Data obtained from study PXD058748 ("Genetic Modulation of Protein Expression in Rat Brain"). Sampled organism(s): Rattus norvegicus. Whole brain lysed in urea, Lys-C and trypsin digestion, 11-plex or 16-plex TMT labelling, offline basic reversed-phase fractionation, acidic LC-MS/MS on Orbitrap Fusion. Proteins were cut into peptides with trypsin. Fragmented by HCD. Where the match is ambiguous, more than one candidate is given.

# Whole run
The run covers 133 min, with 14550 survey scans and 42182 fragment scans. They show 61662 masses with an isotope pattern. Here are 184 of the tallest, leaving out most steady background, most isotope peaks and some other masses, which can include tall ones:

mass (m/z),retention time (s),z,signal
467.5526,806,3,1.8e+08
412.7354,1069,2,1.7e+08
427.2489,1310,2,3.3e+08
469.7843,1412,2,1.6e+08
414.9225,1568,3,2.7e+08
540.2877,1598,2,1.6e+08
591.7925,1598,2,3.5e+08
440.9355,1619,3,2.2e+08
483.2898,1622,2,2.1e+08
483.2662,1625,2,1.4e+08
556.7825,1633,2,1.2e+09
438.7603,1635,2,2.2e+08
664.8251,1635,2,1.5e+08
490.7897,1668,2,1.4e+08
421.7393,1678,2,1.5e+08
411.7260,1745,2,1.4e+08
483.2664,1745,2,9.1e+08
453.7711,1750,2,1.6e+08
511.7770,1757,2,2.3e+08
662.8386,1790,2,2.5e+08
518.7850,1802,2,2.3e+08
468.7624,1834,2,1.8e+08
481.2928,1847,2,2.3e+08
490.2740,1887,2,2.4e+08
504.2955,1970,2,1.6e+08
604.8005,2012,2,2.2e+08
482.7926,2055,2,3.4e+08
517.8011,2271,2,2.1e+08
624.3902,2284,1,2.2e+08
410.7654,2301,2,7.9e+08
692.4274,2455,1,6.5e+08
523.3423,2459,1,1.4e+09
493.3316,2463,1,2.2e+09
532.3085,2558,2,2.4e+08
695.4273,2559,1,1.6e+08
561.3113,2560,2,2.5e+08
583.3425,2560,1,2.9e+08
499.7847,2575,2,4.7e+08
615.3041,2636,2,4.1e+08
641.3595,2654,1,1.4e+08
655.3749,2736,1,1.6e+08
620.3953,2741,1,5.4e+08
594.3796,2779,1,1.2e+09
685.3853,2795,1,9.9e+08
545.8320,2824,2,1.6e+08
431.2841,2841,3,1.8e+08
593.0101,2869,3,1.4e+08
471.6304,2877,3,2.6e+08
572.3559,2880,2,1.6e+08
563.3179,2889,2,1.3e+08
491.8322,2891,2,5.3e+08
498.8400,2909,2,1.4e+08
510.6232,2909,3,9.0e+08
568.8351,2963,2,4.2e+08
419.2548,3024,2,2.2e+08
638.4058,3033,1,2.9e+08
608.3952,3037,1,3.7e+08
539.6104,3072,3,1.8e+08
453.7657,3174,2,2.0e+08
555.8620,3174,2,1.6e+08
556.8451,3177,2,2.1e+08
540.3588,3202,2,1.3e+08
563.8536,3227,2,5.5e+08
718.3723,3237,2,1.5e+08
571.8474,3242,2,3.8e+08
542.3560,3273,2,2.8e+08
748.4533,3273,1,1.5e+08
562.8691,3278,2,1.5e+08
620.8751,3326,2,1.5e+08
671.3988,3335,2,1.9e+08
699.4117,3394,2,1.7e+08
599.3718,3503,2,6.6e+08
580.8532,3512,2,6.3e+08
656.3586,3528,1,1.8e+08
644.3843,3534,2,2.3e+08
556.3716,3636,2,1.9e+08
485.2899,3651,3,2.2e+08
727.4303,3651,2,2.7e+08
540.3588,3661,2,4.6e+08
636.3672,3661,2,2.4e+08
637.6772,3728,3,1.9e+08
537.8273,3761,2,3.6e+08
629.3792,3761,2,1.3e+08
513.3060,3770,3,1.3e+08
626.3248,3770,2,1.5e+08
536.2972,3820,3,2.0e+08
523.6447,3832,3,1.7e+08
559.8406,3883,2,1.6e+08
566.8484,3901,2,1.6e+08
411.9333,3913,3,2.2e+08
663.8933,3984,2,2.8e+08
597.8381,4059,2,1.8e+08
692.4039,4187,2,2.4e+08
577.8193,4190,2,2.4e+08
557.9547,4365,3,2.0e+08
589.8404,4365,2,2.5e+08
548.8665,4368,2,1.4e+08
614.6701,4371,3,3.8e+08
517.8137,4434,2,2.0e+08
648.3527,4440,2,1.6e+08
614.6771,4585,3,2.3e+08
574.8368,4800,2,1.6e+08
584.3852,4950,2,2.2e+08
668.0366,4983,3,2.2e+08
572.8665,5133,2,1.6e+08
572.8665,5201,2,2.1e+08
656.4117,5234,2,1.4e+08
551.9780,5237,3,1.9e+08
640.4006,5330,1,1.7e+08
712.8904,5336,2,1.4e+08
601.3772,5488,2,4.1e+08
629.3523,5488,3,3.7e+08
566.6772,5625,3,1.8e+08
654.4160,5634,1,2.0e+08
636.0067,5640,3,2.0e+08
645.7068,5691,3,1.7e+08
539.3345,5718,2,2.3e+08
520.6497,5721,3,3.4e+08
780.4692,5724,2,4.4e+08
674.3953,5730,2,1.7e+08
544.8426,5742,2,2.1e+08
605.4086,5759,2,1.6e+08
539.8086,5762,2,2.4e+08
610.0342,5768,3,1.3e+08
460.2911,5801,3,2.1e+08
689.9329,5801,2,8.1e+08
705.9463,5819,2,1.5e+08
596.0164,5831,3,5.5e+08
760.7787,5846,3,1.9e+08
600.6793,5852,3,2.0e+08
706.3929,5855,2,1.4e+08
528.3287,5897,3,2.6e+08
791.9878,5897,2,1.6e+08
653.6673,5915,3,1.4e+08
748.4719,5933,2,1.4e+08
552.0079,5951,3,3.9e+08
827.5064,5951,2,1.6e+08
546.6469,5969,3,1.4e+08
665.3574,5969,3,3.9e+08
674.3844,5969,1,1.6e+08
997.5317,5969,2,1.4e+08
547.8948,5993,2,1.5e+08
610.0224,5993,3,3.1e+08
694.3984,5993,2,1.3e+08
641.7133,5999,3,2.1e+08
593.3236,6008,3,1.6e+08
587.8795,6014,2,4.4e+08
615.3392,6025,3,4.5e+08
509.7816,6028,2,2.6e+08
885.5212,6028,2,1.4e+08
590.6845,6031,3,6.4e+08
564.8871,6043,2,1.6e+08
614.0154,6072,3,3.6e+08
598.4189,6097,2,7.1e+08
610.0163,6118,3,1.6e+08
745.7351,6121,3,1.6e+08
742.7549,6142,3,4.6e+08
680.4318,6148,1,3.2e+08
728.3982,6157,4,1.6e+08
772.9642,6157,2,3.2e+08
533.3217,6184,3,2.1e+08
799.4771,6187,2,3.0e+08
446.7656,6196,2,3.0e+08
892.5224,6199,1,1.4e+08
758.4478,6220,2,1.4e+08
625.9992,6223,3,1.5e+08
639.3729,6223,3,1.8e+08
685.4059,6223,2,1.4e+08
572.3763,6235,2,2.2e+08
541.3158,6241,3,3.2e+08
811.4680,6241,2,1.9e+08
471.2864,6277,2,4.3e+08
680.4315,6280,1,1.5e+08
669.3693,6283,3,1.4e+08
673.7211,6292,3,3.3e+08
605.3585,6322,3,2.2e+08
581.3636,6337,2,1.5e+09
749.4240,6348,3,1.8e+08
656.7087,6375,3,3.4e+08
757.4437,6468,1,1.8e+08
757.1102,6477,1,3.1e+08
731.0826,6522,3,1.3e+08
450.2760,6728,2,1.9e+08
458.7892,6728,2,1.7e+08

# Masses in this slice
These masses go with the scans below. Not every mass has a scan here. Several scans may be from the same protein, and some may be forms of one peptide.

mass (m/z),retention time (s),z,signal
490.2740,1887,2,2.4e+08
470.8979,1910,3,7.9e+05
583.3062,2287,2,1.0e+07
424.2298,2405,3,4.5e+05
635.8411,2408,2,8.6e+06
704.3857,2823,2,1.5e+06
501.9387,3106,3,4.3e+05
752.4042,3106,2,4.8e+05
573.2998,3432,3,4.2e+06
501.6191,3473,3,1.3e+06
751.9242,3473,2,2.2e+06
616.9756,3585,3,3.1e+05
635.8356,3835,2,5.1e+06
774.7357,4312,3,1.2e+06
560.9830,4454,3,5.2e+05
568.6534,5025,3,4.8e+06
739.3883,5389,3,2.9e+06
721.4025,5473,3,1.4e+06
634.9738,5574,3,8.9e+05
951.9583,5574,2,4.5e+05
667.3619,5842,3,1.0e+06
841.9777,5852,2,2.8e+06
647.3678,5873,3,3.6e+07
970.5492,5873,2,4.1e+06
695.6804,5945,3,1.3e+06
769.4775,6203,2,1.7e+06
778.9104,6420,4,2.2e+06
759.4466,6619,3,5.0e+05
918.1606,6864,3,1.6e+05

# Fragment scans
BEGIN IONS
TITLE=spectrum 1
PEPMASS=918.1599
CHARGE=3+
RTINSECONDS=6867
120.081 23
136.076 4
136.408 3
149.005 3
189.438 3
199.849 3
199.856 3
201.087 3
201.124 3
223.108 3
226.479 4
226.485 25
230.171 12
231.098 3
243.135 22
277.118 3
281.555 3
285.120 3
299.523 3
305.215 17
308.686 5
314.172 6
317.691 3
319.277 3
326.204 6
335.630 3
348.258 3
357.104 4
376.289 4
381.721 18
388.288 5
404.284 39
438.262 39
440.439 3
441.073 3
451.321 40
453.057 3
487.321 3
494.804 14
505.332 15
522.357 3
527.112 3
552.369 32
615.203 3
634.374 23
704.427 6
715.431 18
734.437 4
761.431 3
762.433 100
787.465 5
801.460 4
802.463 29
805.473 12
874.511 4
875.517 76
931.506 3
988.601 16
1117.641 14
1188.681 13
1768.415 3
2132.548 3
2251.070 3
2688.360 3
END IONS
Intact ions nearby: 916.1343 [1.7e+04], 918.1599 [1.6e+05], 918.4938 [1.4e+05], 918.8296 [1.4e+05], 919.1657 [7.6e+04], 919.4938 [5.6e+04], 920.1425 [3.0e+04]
Peak annotations: imm. F = 120.081 | imm. Y = 136.076 | EA internal = 201.087 | IS internal = 201.124 | TE internal = 231.098 | IE internal = 243.135 | FE internal = 277.118 | whole tag = 305.215 | IEA internal = 314.172 | a1 = 376.289 | b1 = 404.284 | y1 = 451.321 | b2-H2O = 487.321 | b2 = 505.332 | y2 = 552.369 | b3 = 634.374 | y3 = 715.431 | a4 = 734.437 | b4 = 762.433 | y4 = 802.463 | b5 = 875.517 | y5 = 931.506 | b6 = 988.601 | b7 = 1117.641 | b8 = 1188.681
Best candidate: (+304.21)-VTEQLIEAISNGDFESYTK(+304.21)
Reliability: very high
Protein: Calcium/calmodulin-dependent protein kinase type II subunit alpha (Camk2a, P11275)

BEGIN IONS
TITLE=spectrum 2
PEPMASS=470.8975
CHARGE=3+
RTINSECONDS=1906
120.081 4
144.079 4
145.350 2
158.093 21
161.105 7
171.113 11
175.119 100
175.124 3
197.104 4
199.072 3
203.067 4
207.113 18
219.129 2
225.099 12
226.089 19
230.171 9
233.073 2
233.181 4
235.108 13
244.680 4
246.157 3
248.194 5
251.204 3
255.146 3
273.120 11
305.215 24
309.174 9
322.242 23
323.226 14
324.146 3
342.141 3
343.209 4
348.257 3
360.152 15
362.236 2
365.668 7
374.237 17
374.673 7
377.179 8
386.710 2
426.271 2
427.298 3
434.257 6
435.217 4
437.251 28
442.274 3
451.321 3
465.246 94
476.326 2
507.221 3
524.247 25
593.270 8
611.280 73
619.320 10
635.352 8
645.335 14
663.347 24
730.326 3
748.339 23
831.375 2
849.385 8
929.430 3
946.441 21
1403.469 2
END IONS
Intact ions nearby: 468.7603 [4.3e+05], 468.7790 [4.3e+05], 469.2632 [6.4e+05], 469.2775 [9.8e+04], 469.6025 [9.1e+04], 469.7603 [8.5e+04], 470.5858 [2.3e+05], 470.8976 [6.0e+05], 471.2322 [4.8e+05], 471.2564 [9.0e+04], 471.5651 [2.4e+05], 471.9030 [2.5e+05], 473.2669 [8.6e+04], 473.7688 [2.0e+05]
Peak annotations: imm. F = 120.081 | y1-NH3 = 158.093 | y1 = 175.119 | HS-CO internal = 197.104 | SD internal = 203.067 | SF-CO internal = 207.113 | HS internal = 225.099 | SF internal = 235.108 | y2-NH3 = 273.120 | whole tag = 305.215 | y3-NH3 = 360.152 | y6-H2O++ = 365.668 | y6++ = 374.673 | y3 = 377.179 | b5-H2O++ = 435.217 | a1 = 437.251 | b1 = 465.246 | y4-NH3 = 507.221 | y4 = 524.247 | y5-H2O = 593.270 | y5 = 611.280 | a3 = 635.352 | b3-H2O = 645.335 | b3 = 663.347 | y6-H2O = 730.326 | y6 = 748.339 | y7-H2O = 831.375 | y7 = 849.385 | y8 = 946.441
Best candidate: (+304.21)-C(+57.02)PTHSFSDR
Reliability: very high
Protein: Ephrin type-A receptor 7 (Epha7, P54759)

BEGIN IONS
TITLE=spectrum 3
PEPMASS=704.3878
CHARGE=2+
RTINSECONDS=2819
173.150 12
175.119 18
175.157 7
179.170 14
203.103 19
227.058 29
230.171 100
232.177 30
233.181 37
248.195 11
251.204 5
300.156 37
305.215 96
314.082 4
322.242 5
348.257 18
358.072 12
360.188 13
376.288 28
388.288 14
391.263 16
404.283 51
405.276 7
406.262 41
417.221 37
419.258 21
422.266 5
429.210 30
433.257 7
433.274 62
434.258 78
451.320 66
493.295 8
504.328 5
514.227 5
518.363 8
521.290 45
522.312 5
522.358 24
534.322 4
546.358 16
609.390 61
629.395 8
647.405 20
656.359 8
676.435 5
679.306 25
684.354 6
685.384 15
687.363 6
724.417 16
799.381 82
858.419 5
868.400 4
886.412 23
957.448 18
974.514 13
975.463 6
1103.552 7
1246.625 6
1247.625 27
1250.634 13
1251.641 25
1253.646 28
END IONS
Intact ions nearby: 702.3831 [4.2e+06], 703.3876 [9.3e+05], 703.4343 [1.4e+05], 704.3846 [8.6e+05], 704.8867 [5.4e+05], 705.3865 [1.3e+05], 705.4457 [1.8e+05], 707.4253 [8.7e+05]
Peak annotations: whole tag = 305.215 | a1 = 406.262 | b1 = 434.258 | y1 = 451.320 | a2 = 493.295 | b2 = 521.290 | y2 = 522.358 | y3 = 609.390 | a3 = 656.359 | b3 = 684.354 | y4 = 724.417 | b4 = 799.381 | a5 = 858.419 | b5-H2O = 868.400 | b5 = 886.412 | b6 = 957.448 | y6 = 974.514
Best candidate: (+304.21)-ESYDSAK(+304.21)
Reliability: very high
Protein: Attractin-like protein 1 (Atrnl1, A0A8I5Y1Z3)

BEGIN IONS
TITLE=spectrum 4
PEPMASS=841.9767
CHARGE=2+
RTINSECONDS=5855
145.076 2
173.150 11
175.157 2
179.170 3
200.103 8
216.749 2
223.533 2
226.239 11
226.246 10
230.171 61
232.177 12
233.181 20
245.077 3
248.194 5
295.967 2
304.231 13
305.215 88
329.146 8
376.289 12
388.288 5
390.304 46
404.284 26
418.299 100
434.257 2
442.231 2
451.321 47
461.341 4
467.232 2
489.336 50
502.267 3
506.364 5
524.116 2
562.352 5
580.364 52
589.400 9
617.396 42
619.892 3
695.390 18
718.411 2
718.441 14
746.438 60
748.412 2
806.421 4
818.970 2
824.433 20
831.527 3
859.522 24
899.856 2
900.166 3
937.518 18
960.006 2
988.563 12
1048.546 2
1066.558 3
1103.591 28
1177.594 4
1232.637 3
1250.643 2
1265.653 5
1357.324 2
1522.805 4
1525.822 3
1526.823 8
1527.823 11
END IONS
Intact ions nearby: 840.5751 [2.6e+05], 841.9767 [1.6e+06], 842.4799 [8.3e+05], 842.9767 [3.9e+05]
Peak annotations: AQ internal = 200.103 | ED internal = 245.077 | whole tag = 305.215 | AQE internal = 329.146 | a1 = 390.304 | b1 = 418.299 | AQEL internal = 442.231 | y1 = 451.321 | a2 = 461.341 | b2 = 489.336 | y2-H2O = 562.352 | y2 = 580.364 | a3 = 589.400 | b3 = 617.396 | y3 = 695.390 | a4 = 718.441 | b4 = 746.438 | y4-H2O = 806.421 | y4 = 824.433 | a5 = 831.527 | b5 = 859.522 | y5 = 937.518 | b6 = 988.563 | y6-H2O = 1048.546 | y6 = 1066.558 | b7 = 1103.591 | y7-NH3 = 1177.594 | b8 = 1232.637 | y8 = 1265.653
Best candidate: (+304.21)-LAQELEDEK(+304.21)
Reliability: very high
Protein: Phosphoacetylglucosamine mutase (Pgm3, A6I1U8)

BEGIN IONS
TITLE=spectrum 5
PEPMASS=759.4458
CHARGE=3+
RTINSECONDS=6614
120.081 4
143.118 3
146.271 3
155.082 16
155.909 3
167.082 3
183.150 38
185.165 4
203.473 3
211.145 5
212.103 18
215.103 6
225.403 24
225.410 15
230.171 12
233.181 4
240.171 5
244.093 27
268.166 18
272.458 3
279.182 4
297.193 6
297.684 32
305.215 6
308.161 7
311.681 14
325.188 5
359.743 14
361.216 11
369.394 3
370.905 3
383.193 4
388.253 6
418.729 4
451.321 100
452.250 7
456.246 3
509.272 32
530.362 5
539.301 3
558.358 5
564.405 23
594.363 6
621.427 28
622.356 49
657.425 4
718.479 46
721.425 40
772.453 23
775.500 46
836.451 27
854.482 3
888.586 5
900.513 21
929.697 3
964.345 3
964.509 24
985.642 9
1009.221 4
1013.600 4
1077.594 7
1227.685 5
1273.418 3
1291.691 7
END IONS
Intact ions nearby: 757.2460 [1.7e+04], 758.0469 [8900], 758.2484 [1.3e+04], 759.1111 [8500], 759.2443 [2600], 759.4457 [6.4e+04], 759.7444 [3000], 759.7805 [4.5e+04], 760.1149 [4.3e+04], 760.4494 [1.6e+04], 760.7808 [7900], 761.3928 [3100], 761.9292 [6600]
Peak annotations: GP internal = 155.082 | PL-CO internal = 183.150 | PL internal = 211.145 | GPG internal = 212.103 | VD internal = 215.103 | DQ internal = 244.093 | PLG internal = 268.166 | whole tag = 305.215 | LGPG internal = 325.188 | y4++ = 359.743 | DPLG internal = 383.193 | y5++ = 388.253 | y1 = 451.321 | b1 = 452.250 | LVDQ internal = 456.246 | b2 = 509.272 | b3-CH4SO = 558.358 | y2 = 564.405 | a3 = 594.363 | y3 = 621.427 | b3 = 622.356 | b4-CH4SO = 657.425 | y4 = 718.479 | b4 = 721.425 | b5-CH4SO = 772.453 | y5 = 775.500 | b5 = 836.451 | y6 = 888.586 | b6-CH4SO = 900.513 | b6 = 964.509 | y7 = 985.642 | b7-CH4SO = 1013.600 | b7 = 1077.594 | b9-CH4SO = 1227.685 | b9 = 1291.691
Best candidate: (+304.21)-M(+15.99)GLVDQLVDPLGPGIK(+304.21)
Reliability: very high
Protein: Trifunctional enzyme subunit alpha, mitochondrial (Hadha, Q64428)

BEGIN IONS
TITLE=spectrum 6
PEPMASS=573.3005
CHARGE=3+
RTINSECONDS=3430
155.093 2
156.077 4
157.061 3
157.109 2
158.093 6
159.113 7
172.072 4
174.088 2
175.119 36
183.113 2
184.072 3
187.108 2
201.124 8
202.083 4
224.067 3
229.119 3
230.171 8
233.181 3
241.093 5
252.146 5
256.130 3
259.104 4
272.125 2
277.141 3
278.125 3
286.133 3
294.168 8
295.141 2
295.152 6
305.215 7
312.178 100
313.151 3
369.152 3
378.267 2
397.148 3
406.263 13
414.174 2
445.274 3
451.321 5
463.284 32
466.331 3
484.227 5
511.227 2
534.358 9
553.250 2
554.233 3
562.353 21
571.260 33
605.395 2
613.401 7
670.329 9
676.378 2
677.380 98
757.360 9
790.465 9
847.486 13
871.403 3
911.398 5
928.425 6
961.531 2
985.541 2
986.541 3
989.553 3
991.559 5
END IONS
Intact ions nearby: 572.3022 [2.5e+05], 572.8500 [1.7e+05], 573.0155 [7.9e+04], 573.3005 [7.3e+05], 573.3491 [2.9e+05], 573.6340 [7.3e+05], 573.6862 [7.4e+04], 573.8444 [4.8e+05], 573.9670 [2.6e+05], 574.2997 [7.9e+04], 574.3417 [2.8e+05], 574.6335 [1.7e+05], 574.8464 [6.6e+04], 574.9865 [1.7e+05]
Peak annotations: y1-H2O = 157.109 | y1-NH3 = 158.093 | SV-CO internal = 159.113 | GN internal = 172.072 | NS-CO internal = 174.088 | y1 = 175.119 | NS-H2O internal = 184.072 | SV internal = 187.108 | DL-CO internal = 201.124 | NS internal = 202.083 | DL internal = 229.119 | GNS-H2O internal = 241.093 | GNS internal = 259.104 | GVD internal = 272.125 | y5++ = 286.133 | y2-H2O = 294.168 | y2-NH3 = 295.152 | whole tag = 305.215 | y2 = 312.178 | a1 = 378.267 | SGDH internal = 397.148 | b1 = 406.263 | b2-H2O = 445.274 | b2 = 463.284 | y4 = 484.227 | a3 = 534.358 | y5-H2O = 553.250 | y5-NH3 = 554.233 | b3 = 562.353 | y5 = 571.260 | y6 = 670.329 | b4 = 677.380 | y7 = 757.360 | b5 = 790.465 | b6 = 847.486 | y8 = 871.403 | y9-NH3 = 911.398 | y9 = 928.425 | b7 = 961.531
Best candidate: (+304.21)-TGVDLGNSVSGDHR
Reliability: very high
Protein: Similar to UV radiation resistance associated, isoform CRA_d (Uvrag, A6I6F4)

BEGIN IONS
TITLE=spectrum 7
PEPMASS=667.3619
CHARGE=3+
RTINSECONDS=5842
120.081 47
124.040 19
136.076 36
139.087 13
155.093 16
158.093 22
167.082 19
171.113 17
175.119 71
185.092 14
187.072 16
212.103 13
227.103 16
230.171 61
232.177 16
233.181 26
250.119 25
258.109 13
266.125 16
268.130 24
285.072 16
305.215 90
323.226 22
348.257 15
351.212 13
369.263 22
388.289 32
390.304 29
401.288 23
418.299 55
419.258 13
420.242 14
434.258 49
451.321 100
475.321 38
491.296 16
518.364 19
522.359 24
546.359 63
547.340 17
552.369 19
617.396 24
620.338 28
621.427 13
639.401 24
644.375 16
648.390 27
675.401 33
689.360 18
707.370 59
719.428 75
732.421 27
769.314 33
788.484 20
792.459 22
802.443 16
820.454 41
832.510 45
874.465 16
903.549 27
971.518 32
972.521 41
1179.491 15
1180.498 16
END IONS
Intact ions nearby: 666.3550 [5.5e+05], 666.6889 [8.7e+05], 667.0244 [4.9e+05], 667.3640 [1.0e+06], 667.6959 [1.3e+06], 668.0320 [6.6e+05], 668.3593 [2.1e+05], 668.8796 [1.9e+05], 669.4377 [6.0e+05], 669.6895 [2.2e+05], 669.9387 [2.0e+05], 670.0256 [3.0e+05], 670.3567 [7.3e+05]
Peak annotations: imm. F = 120.081 | whole tag = 305.215 | y1 = 451.321 | b1 = 491.296 | y2 = 552.369 | b2 = 620.338 | y3 = 639.401 | b3-H2O = 689.360 | b3 = 707.370 | a4 = 792.459 | b4-H2O = 802.443 | b4 = 820.454
Best candidate: (+304.21)-WESLHQEFSTK(+304.21)
Reliability: very high
Protein: Spectrin repeat containing nuclear envelope protein 1 (Syne1, A0ABK0LEP2)

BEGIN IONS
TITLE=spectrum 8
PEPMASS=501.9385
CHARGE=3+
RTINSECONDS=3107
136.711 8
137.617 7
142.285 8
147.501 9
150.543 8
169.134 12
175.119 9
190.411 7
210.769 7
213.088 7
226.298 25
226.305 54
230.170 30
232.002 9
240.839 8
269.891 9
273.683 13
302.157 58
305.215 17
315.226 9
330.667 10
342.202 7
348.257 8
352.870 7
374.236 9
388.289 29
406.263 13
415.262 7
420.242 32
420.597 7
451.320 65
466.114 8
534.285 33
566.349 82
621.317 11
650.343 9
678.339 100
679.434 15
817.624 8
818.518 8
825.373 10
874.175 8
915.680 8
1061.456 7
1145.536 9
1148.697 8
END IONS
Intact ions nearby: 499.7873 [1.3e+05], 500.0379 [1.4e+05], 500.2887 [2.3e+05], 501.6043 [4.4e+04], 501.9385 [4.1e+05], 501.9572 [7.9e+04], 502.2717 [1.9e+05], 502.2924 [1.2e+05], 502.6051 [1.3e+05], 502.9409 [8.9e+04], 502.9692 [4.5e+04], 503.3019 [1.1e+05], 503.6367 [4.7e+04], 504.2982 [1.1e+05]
Peak annotations: whole tag = 305.215 | b1 = 420.242 | y1 = 451.320 | b2 = 534.285 | y2 = 566.349 | b3 = 621.317 | a4 = 650.343 | b4 = 678.339 | y3 = 679.434 | b5 = 825.373
Best candidate: (+304.21)-DNSGM(+15.99)IDK(+304.21)
Reliability: very high
Protein: Programmed cell death protein 6 (Pdcd6, G3V7W1)

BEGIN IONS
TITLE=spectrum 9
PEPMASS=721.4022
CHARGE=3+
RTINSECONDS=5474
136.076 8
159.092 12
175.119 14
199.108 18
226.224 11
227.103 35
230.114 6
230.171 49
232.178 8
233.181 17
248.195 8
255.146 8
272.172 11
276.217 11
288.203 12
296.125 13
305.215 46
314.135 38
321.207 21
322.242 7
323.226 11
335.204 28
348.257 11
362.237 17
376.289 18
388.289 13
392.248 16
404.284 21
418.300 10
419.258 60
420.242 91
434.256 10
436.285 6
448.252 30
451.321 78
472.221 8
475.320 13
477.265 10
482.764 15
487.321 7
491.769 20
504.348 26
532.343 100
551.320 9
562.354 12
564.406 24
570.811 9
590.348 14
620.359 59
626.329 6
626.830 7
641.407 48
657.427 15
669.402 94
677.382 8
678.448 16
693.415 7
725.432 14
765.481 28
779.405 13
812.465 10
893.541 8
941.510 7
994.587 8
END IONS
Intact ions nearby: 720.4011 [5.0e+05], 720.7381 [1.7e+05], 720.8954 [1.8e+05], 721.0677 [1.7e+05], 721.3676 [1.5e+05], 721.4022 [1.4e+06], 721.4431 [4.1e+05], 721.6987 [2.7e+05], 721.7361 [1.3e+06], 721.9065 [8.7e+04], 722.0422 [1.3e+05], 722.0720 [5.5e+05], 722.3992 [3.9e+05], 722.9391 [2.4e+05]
Peak annotations: imm. W = 159.092 | PE-CO internal = 199.108 | PE internal = 227.103 | TQ internal = 230.114 | PES-H2O internal = 296.125 | whole tag = 305.215 | PES internal = 314.135 | b3++ = 335.204 | b1 = 419.258 | b5++ = 448.252 | y1 = 451.321 | b6-H2O++ = 482.764 | b6++ = 491.769 | a2 = 504.348 | b2 = 532.343 | y2 = 564.406 | b8-H2O++ = 626.329 | b8-H2O++ isotope = 626.830 | a3 = 641.407 | b3 = 669.402 | y3 = 678.448 | y4 = 765.481 | y5 = 893.541 | y6 = 994.587
Best candidate: (+304.21)-NLHPESWTQSNIK(+304.21)
Reliability: very high
Protein: leucine--tRNA ligase (Lars2, A0A8I5ZU78)

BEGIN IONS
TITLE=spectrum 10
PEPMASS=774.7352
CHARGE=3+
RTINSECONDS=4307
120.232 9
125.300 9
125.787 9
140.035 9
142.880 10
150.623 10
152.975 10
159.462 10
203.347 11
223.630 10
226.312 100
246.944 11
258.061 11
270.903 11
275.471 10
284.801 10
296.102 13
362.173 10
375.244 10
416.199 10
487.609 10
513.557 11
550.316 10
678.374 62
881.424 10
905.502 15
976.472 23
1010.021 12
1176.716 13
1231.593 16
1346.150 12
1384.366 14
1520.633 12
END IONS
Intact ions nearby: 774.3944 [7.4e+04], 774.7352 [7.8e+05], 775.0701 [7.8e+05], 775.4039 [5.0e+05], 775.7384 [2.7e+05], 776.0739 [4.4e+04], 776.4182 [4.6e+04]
Peak annotations: b3 = 550.316 | b4 = 678.374 | b6 = 905.502 | y10 = 976.472 | y13 = 1231.593
Best candidate: (+304.21)-STGQLNVSPGTPSGSTATAER
Reliability: high
Protein: FRY microtubule binding protein (Fry, A0A096MKB4)

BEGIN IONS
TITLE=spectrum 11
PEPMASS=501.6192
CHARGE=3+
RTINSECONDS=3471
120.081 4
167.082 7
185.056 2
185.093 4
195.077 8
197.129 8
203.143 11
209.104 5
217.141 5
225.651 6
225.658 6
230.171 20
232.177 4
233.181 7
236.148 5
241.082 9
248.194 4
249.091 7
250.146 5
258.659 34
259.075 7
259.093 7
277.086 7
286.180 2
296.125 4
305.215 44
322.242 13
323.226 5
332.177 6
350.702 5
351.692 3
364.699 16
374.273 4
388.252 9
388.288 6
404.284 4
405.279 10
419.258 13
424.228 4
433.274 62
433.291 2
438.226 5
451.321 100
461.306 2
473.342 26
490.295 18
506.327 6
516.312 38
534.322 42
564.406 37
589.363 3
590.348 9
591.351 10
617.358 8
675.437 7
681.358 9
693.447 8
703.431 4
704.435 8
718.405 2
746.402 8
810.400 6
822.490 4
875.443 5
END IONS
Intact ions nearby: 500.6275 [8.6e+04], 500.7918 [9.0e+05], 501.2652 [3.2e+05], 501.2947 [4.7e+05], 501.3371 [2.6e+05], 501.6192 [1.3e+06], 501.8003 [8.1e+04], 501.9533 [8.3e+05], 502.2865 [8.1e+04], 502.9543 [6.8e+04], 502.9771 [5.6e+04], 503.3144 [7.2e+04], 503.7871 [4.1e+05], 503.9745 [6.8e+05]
Peak annotations: EE-H2O internal = 241.082 | TM(+15.99) internal = 249.091 | M(+15.99)E-H2O internal = 259.075 | EE internal = 259.093 | M(+15.99)E internal = 277.086 | whole tag = 305.215 | a1 = 405.279 | b1 = 433.274 | y1 = 451.321 | a2 = 506.327 | b2-H2O = 516.312 | b2 = 534.322 | y2 = 564.406 | b3-CH4SO = 617.358 | y3-H2O = 675.437 | b3 = 681.358 | y3 = 693.447 | b4-CH4SO = 746.402 | b4 = 810.400 | y4 = 822.490 | b5-CH4SO = 875.443
Best candidate: (+304.21)-QTM(+15.99)EELK(+304.21)
Reliability: very high
Protein: Hepatocyte growth factor-regulated tyrosine kinase substrate (Hgs, Q9JJ50)

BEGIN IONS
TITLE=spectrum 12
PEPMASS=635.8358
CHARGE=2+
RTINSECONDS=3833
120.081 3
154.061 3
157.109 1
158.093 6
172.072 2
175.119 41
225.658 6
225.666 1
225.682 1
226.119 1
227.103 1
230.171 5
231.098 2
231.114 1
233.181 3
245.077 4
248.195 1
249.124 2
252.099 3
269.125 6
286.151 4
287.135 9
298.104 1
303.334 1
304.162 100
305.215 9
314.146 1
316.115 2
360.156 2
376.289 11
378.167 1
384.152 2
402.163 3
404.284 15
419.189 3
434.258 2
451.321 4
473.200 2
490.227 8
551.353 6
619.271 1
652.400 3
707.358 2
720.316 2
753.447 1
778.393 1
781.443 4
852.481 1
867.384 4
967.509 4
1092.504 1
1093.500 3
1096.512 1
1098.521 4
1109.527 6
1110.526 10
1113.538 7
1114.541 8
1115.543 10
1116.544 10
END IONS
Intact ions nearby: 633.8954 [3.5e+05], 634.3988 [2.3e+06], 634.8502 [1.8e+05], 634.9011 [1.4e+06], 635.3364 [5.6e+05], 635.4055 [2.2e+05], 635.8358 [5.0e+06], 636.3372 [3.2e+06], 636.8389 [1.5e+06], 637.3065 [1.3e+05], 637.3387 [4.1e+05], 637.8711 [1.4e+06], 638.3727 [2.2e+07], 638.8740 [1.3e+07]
Peak annotations: imm. F = 120.081 | y1-H2O = 157.109 | y1-NH3 = 158.093 | y1 = 175.119 | TE internal = 231.098 | FT-H2O internal = 231.114 | DE internal = 245.077 | FT internal = 249.124 | y2-H2O = 286.151 | y2-NH3 = 287.135 | EAD-H2O internal = 298.104 | y2 = 304.162 | whole tag = 305.215 | EAD internal = 316.115 | FTE-H2O internal = 360.156 | a1 = 376.289 | FTE internal = 378.167 | y3-NH3 = 402.163 | b1 = 404.284 | y3 = 419.189 | y4-NH3 = 473.200 | y4 = 490.227 | b2 = 551.353 | y5 = 619.271 | b3 = 652.400 | y6 = 720.316 | a4 = 753.447 | b4 = 781.443 | b5 = 852.481 | y7 = 867.384 | b6 = 967.509
Best candidate: (+304.21)-VFTEADER
Reliability: very high
Protein: Phospholipase A-2-activating protein (Plaa, P54319)

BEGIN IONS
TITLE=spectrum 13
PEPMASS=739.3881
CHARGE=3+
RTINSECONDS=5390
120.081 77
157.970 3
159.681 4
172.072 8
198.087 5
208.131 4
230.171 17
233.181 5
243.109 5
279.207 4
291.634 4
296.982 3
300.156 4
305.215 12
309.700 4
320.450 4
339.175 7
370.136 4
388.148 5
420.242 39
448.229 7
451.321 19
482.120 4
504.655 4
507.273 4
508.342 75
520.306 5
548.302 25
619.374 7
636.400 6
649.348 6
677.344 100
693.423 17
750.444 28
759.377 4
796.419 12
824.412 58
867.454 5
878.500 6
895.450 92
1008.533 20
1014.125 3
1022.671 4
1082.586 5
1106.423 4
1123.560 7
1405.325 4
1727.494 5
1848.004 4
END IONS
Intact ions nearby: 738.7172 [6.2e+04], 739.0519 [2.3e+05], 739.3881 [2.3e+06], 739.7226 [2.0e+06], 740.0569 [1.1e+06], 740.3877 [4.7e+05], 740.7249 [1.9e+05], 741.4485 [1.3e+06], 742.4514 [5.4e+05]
Peak annotations: imm. F = 120.081 | NG internal = 172.072 | NGA internal = 243.109 | AID internal = 300.156 | whole tag = 305.215 | DTNG internal = 388.148 | b1 = 420.242 | y1 = 451.321 | y2 = 508.342 | a2 = 520.306 | b2 = 548.302 | y3-NH3 = 619.374 | y3 = 636.400 | a3 = 649.348 | b3 = 677.344 | y4 = 693.423 | y5 = 750.444 | a4 = 796.419 | b4 = 824.412 | a5 = 867.454 | y7 = 878.500 | b5 = 895.450 | b6 = 1008.533 | b7 = 1123.560
Best candidate: (+304.21)-DQEFAIDTNGAGGQGK(+304.21)
Reliability: very high
Protein: Filamin B (Flnb, A0A0G2JXT8)

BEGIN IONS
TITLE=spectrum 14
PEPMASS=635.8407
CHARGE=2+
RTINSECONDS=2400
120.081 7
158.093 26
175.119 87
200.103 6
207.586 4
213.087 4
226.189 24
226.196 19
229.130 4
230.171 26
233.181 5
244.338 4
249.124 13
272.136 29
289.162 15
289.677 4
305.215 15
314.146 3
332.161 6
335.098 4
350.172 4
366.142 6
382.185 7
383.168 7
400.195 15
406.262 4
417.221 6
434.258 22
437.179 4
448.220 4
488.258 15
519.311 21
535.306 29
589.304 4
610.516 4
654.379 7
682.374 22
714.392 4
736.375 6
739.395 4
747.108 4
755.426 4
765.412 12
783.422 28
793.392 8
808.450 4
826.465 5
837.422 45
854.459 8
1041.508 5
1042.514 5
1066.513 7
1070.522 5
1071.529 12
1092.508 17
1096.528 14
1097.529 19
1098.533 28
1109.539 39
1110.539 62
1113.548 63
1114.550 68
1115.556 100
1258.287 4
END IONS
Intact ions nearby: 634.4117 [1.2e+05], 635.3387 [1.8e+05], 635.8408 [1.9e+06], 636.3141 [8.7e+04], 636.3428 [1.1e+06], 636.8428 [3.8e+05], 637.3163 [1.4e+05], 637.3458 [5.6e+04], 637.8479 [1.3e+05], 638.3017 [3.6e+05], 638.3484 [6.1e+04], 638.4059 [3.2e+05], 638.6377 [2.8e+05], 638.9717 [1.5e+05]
Peak annotations: imm. F = 120.081 | y1-NH3 = 158.093 | y1 = 175.119 | y2-NH3 = 272.136 | y2 = 289.162 | whole tag = 305.215 | AQN internal = 314.146 | TFT-H2O internal = 332.161 | TFT internal = 350.172 | y3-NH3 = 400.195 | a1 = 406.262 | y3 = 417.221 | b1 = 434.258 | FTAQ internal = 448.220 | y4 = 488.258 | b2 = 535.306 | y5 = 589.304 | a3 = 654.379 | b3 = 682.374 | y6 = 736.375 | a4 = 755.426 | b4-H2O = 765.412 | b4 = 783.422 | a5 = 826.465 | y7 = 837.422 | b5 = 854.459
Best candidate: (+304.21)-ETFTAQNR
Reliability: very high
Protein: Hyccin PI4KA lipid kinase complex subunit 2 (Hycc2, A0ABK0LQQ4)

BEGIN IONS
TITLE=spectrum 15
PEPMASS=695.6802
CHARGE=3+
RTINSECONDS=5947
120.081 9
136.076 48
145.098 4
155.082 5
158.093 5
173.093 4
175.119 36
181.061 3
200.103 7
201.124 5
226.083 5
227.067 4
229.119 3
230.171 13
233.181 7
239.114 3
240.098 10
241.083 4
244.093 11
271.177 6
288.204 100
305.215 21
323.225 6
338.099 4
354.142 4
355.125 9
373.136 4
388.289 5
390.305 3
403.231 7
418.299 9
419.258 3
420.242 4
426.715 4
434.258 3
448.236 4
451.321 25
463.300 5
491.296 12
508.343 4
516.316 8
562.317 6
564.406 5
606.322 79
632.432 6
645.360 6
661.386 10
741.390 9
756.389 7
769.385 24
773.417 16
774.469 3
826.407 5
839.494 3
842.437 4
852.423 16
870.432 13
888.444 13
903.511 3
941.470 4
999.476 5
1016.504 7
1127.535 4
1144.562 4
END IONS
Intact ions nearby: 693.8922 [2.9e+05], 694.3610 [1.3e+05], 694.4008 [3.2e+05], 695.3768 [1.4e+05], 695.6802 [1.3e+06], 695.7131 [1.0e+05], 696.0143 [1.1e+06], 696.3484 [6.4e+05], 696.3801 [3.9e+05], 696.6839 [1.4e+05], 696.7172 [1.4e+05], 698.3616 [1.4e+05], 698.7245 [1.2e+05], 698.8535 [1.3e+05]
Peak annotations: imm. Y = 136.076 | TA-CO internal = 145.098 | TA-H2O internal = 155.082 | y1-NH3 = 158.093 | TA internal = 173.093 | y1 = 175.119 | AQ internal = 200.103 | LD-CO internal = 201.124 | LD internal = 229.119 | QD internal = 244.093 | y2-NH3 = 271.177 | y2 = 288.204 | whole tag = 305.215 | DQE-H2O internal = 355.125 | DQE internal = 373.136 | y3 = 403.231 | a1 = 463.300 | b1 = 491.296 | y4 = 516.316 | b2 = 606.322 | y5 = 645.360 | a3 = 741.390 | y6-NH3 = 756.389 | b3 = 769.385 | y6 = 773.417 | a4 = 842.437 | b4-H2O = 852.423 | b4 = 870.432 | y7 = 888.444 | b5 = 941.470 | y8-NH3 = 999.476 | y8 = 1016.504 | y9-NH3 = 1127.535 | y9 = 1144.562
Best candidate: (+304.21)-WDYTAQQDQELDIR
Reliability: very high
Protein: Cytoplasmic protein (Nck2, A6INR5)

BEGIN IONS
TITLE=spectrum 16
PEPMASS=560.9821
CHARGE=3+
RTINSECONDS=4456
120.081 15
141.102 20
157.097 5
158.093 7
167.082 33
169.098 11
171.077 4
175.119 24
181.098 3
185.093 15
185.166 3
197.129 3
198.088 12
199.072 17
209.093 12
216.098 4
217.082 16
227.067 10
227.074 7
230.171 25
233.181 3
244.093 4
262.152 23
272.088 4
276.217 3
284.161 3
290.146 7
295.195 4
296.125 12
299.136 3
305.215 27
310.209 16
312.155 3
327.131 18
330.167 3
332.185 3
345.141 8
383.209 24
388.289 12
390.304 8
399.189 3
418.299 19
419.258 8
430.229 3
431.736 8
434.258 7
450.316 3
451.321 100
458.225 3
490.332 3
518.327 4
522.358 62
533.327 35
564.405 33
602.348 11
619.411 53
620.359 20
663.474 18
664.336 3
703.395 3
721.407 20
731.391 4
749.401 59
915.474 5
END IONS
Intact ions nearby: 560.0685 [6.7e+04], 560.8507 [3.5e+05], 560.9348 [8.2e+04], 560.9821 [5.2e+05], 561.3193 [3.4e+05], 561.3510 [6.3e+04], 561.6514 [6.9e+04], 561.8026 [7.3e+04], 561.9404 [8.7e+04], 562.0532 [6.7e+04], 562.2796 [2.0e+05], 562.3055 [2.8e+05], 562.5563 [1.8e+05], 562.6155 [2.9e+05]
Peak annotations: PA-CO internal = 141.102 | PS-CO internal = 157.097 | PS-H2O internal = 167.082 | PA internal = 169.098 | PS internal = 185.093 | SE-H2O internal = 199.072 | SE internal = 217.082 | whole tag = 305.215 | y3++ = 310.209 | a1 = 390.304 | b1 = 418.299 | y1 = 451.321 | y2 = 522.358 | b2 = 533.327 | b3-H2O = 602.348 | y3 = 619.411 | b3 = 620.359 | a4 = 721.407 | b4-H2O = 731.391 | b4 = 749.401 | b6-H2O = 915.474
Best candidate: (+304.21)-LDSEPSEPAK(+304.21)
Reliability: high
Protein: Capping protein inhibiting regulator of actin dynamics (Cracd, A0ABK0LCY4)

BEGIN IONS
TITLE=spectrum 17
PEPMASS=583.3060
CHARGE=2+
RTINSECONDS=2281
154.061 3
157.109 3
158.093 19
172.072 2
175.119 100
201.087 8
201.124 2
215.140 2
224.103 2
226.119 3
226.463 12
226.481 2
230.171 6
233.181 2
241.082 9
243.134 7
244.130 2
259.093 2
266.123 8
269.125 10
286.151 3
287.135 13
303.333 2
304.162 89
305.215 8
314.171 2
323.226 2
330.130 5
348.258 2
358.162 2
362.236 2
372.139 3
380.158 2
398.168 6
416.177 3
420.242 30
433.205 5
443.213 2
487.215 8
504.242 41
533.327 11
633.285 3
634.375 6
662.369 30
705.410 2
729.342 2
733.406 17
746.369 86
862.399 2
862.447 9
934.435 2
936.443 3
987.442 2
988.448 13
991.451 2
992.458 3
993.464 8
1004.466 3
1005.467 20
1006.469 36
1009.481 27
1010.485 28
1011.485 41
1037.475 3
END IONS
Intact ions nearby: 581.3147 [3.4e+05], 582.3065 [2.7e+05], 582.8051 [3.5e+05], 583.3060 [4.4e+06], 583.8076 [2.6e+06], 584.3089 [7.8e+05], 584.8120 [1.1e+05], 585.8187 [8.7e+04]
Peak annotations: y1-H2O = 157.109 | y1-NH3 = 158.093 | y1 = 175.119 | EA internal = 201.087 | IE-CO internal = 215.140 | EE-H2O internal = 241.082 | IE internal = 243.134 | EE internal = 259.093 | y2-H2O = 286.151 | y2-NH3 = 287.135 | y2 = 304.162 | whole tag = 305.215 | IEA internal = 314.171 | EAE internal = 330.130 | y3-NH3 = 416.177 | b1 = 420.242 | y3 = 433.205 | IEAE internal = 443.213 | y4-NH3 = 487.215 | y4 = 504.242 | b2 = 533.327 | y5 = 633.285 | a3 = 634.375 | b3 = 662.369 | a4 = 705.410 | y6-NH3 = 729.342 | b4 = 733.406 | y6 = 746.369 | b5 = 862.447
Best candidate: (+304.21)-DIEAEER
Reliability: high
Protein: Pro-thyrotropin-releasing hormone (Trh, P01150)

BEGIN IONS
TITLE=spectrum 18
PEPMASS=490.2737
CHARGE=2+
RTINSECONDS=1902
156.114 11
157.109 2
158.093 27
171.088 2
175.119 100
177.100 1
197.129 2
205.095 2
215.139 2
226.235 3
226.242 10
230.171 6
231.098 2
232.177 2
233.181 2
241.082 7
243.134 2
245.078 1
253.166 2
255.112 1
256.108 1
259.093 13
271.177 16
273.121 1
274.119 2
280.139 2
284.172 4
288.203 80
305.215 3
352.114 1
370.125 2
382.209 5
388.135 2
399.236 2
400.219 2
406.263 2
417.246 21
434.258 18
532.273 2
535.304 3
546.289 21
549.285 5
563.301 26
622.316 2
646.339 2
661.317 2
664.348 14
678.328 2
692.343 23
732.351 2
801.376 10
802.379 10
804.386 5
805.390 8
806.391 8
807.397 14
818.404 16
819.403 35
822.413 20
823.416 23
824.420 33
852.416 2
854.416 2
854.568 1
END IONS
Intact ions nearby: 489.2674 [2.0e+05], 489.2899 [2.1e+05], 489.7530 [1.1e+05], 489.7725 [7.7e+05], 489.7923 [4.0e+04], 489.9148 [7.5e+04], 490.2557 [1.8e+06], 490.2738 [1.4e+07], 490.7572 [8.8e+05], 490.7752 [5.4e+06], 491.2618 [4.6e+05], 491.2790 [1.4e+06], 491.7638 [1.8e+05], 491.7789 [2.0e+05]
Peak annotations: no ion series assigned
Best candidate: no peptide assigned

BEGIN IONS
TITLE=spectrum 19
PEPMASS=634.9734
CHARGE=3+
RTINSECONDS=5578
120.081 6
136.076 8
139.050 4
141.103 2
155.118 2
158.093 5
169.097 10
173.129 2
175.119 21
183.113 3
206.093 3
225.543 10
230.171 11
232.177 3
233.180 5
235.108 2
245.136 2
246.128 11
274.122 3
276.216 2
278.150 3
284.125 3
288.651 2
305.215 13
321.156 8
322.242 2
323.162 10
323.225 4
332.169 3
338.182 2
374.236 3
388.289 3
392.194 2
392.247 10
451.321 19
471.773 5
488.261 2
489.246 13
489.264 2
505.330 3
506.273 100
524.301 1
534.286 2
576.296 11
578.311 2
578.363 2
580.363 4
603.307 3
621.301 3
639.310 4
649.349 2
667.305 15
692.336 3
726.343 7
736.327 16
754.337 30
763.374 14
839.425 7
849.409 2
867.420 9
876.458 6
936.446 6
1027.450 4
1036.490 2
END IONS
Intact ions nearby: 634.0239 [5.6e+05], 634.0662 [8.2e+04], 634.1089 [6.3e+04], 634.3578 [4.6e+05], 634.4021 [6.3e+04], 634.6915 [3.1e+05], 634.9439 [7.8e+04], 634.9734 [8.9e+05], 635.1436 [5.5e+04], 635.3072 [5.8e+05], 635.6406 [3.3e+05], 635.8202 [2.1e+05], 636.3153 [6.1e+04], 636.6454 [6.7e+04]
Peak annotations: imm. Y = 136.076 | PA-CO internal = 141.103 | y1-NH3 = 158.093 | PA internal = 169.097 | y1 = 175.119 | AY internal = 235.108 | LC(+57.02)-CO internal = 246.128 | LC(+57.02) internal = 274.122 | ADP internal = 284.125 | whole tag = 305.215 | y2-NH3 = 321.156 | y2 = 338.182 | y3-NH3 = 392.194 | b1 = 392.247 | y4-H2O = 488.261 | y4-NH3 = 489.246 | b2-H2O = 489.264 | y4 = 506.273 | y5 = 621.301 | a3 = 639.310 | b3 = 667.305 | y6 = 692.336 | a4 = 726.343 | b4-H2O = 736.327 | b4 = 754.337 | y7 = 763.374 | a5 = 839.425 | b5-H2O = 849.409 | b5 = 867.420 | y8 = 876.458 | b6 = 1027.450 | y9 = 1036.490
Best candidate: (+304.21)-SDC(+57.02)SLC(+57.02)LAADPAYR
Reliability: very high
Protein: Plexin-B2 (Plxnb2, A6K7K6)

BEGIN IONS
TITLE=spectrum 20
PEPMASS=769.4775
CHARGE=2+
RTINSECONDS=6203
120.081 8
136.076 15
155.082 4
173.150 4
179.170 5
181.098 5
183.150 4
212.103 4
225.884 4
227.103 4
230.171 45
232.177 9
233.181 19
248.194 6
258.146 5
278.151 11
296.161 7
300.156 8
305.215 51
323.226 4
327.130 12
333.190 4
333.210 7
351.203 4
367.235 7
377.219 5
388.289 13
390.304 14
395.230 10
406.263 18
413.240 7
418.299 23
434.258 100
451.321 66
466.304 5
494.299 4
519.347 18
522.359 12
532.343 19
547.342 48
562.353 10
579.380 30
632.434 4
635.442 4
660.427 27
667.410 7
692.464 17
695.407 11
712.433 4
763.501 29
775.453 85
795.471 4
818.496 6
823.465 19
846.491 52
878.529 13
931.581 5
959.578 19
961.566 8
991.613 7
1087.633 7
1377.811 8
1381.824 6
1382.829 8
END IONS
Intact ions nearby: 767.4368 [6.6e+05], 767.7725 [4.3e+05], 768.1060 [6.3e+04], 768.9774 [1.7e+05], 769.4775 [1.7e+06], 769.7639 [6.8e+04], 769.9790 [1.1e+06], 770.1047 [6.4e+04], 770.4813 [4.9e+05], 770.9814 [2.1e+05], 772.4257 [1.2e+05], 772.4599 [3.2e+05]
Peak annotations: LDA internal = 300.156 | whole tag = 305.215 | a1 = 406.263 | ILDA internal = 413.240 | b1 = 434.258 | y1 = 451.321 | a2 = 519.347 | b2 = 547.342 | y2-NH3 = 562.353 | y2 = 579.380 | a3 = 632.434 | b3 = 660.427 | y3 = 692.464 | y4 = 763.501 | b4 = 775.453 | a5 = 818.496 | b5 = 846.491 | y5 = 878.529 | a6 = 931.581 | b6 = 959.578 | y6 = 991.613 | b7 = 1087.633
Best candidate: (+304.21)-EILDALQK(+304.21)
Reliability: very high
Protein: Spectrin repeat containing nuclear envelope protein 1 (Syne1, A0ABK0LEP2)

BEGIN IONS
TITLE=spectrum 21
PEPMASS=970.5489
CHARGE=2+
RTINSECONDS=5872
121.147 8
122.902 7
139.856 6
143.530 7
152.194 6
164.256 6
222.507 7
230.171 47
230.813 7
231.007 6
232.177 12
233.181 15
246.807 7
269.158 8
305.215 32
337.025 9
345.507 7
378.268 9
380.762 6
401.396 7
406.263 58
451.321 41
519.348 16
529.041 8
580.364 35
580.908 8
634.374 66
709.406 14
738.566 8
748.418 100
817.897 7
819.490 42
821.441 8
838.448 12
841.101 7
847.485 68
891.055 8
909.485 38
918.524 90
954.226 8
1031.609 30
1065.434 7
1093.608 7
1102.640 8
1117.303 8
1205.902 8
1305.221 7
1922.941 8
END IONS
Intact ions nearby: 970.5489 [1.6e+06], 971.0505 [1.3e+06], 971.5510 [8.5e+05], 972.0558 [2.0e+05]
Peak annotations: whole tag = 305.215 | a1 = 378.268 | b1 = 406.263 | y1 = 451.321 | b2 = 519.348 | y2 = 580.364 | b3 = 634.374 | y3 = 709.406 | b4 = 748.418 | a5 = 819.490 | y4 = 838.448 | b5 = 847.485 | y5 = 909.485 | b6 = 918.524 | b7 = 1031.609 | y7 = 1093.608 | b8 = 1102.640
Best candidate: (+304.21)-TLDNVAIAEEEK(+304.21)
Reliability: very high
Protein: (E3-independent) E2 ubiquitin-conjugating enzyme (Ube2o, A0A8I6A0W6)

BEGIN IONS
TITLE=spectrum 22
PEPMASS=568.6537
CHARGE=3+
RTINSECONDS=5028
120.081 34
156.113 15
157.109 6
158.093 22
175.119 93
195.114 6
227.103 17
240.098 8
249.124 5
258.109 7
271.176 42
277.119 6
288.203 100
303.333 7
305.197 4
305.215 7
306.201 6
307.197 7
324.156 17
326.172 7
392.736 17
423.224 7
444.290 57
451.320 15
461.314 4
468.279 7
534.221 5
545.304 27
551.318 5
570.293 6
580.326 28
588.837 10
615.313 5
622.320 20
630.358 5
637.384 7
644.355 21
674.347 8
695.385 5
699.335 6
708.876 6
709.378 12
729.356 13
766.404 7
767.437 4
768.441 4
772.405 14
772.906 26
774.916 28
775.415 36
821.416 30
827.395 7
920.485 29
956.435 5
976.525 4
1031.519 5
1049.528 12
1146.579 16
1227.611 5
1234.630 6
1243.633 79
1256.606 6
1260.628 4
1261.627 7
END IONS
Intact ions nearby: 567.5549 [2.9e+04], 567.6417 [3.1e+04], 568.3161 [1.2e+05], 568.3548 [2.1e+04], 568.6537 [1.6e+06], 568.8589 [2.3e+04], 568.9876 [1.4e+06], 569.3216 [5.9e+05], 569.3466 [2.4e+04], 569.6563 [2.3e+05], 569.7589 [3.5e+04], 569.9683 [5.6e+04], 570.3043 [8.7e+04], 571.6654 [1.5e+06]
Peak annotations: imm. F = 120.081 | y1-H2O = 157.109 | y1-NH3 = 158.093 | y1 = 175.119 | PP internal = 195.114 | PE internal = 227.103 | EQ-H2O internal = 240.098 | FE-CO internal = 249.124 | EQ internal = 258.109 | y2-NH3 = 271.176 | FE internal = 277.119 | y2 = 288.203 | whole tag = 305.215 | PPE internal = 324.156 | PEV internal = 326.172 | b4++ = 392.736 | PPEV internal = 423.224 | b1 = 461.314 | FEQE internal = 534.221 | y4 = 545.304 | PPEVF internal = 570.293 | b7++ = 580.326 | y10++ = 622.320 | b8++ = 644.355 | y5 = 674.347 | PPEVFE internal = 699.335 | b9++ = 708.876 | b4-NH3 = 767.437 | y6 = 821.416 | y7 = 920.485 | y8-H2O = 1031.519 | y8 = 1049.528 | y9 = 1146.579 | y10 = 1243.633
Best candidate: (+304.21)-RPPEVFEQEIR
Reliability: very high
Protein: (E3-independent) E2 ubiquitin-conjugating enzyme (Ube2o, A0A8I6A0W6)

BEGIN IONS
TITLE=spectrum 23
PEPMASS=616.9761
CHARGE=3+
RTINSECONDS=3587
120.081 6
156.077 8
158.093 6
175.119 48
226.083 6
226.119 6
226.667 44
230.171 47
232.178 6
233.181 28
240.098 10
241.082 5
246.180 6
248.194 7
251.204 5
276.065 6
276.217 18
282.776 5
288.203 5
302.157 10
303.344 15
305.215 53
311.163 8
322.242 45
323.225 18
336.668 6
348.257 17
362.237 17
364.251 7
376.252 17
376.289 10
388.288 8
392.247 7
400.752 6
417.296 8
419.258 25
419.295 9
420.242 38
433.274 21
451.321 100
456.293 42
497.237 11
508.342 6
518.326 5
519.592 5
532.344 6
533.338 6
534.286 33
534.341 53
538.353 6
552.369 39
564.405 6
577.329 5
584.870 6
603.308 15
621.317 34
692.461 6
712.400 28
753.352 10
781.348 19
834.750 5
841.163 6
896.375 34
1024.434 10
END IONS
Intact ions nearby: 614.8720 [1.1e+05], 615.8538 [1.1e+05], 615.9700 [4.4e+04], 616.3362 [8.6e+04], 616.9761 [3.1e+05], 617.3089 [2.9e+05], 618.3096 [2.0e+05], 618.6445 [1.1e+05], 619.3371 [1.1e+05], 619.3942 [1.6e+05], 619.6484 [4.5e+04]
Peak annotations: whole tag = 305.215 | a1 = 392.247 | b1 = 420.242 | y1 = 451.321 | b2 = 534.286 | y2 = 552.369 | b3-H2O = 603.308 | b3 = 621.317 | y3 = 712.400 | a4 = 753.352 | b4 = 781.348 | b5 = 896.375 | b6 = 1024.434
Best candidate: (+304.21)-DNSC(+57.02)DQLC(+57.02)TK(+304.21)
Reliability: very high
Protein: Complement component C6 (C6, Q811M5)

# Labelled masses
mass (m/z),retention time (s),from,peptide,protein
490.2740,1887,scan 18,not assigned,-
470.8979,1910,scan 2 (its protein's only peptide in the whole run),(+304.21)-C(+57.02)PTHSFSDR,Epha7 (rests on one peptide)
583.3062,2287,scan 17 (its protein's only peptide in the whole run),(+304.21)-DIEAEER,Trh (rests on one peptide)
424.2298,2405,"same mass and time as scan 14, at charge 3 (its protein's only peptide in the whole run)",(+304.21)-ETFTAQNR,Hycc2 (rests on one peptide)
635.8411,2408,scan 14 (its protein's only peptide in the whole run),(+304.21)-ETFTAQNR,Hycc2 (rests on one peptide)
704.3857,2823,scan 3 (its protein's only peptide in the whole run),(+304.21)-ESYDSAK(+304.21),Atrnl1 (rests on one peptide)
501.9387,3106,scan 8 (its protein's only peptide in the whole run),(+304.21)-DNSGM(+15.99)IDK(+304.21),Pdcd6 (rests on one peptide)
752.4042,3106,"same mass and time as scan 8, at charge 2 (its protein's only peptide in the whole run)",(+304.21)-DNSGM(+15.99)IDK(+304.21),Pdcd6 (rests on one peptide)
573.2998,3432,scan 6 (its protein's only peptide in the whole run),(+304.21)-TGVDLGNSVSGDHR,Uvrag (rests on one peptide)
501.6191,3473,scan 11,(+304.21)-QTM(+15.99)EELK(+304.21),Hgs
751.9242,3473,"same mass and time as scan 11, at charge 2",(+304.21)-QTM(+15.99)EELK(+304.21),Hgs
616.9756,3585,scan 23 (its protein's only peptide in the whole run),(+304.21)-DNSC(+57.02)DQLC(+57.02)TK(+304.21),C6 (rests on one peptide)
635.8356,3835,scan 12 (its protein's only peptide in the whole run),(+304.21)-VFTEADER,Plaa (rests on one peptide)
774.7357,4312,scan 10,(+304.21)-STGQLNVSPGTPSGSTATAER,Fry
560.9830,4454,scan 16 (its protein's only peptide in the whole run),(+304.21)-LDSEPSEPAK(+304.21),Cracd (rests on one peptide)
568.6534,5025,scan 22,(+304.21)-RPPEVFEQEIR,Ube2o
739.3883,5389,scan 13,(+304.21)-DQEFAIDTNGAGGQGK(+304.21),Flnb
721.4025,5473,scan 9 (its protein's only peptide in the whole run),(+304.21)-NLHPESWTQSNIK(+304.21),Lars2 (rests on one peptide)
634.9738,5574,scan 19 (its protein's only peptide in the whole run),(+304.21)-SDC(+57.02)SLC(+57.02)LAADPAYR,Plxnb2 (rests on one peptide)
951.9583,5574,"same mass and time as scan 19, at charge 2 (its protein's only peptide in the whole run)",(+304.21)-SDC(+57.02)SLC(+57.02)LAADPAYR,Plxnb2 (rests on one peptide)
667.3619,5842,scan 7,(+304.21)-WESLHQEFSTK(+304.21),Syne1
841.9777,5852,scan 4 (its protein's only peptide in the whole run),(+304.21)-LAQELEDEK(+304.21),Pgm3 (rests on one peptide)
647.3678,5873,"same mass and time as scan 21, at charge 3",(+304.21)-TLDNVAIAEEEK(+304.21),Ube2o
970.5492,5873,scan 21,(+304.21)-TLDNVAIAEEEK(+304.21),Ube2o
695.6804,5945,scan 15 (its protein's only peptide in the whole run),(+304.21)-WDYTAQQDQELDIR,Nck2 (rests on one peptide)
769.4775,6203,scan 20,(+304.21)-EILDALQK(+304.21),Syne1
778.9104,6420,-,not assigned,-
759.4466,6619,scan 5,(+304.21)-M(+15.99)GLVDQLVDPLGPGIK(+304.21),Hadha
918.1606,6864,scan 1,(+304.21)-VTEQLIEAISNGDFESYTK(+304.21),Camk2a

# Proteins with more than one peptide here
- Scans 7 and 20: 2 peptides of Spectrin repeat containing nuclear envelope protein 1 (Syne1, A0ABK0LEP2). These scans cover residues 2992-2999 and 6302-6312 of its 8820 residues.
- Scans 21 and 22: 2 peptides of (E3-independent) E2 ubiquitin-conjugating enzyme (Ube2o, A0A8I6A0W6). These scans cover residues 867-878 and 1118-1128 of its 1291 residues.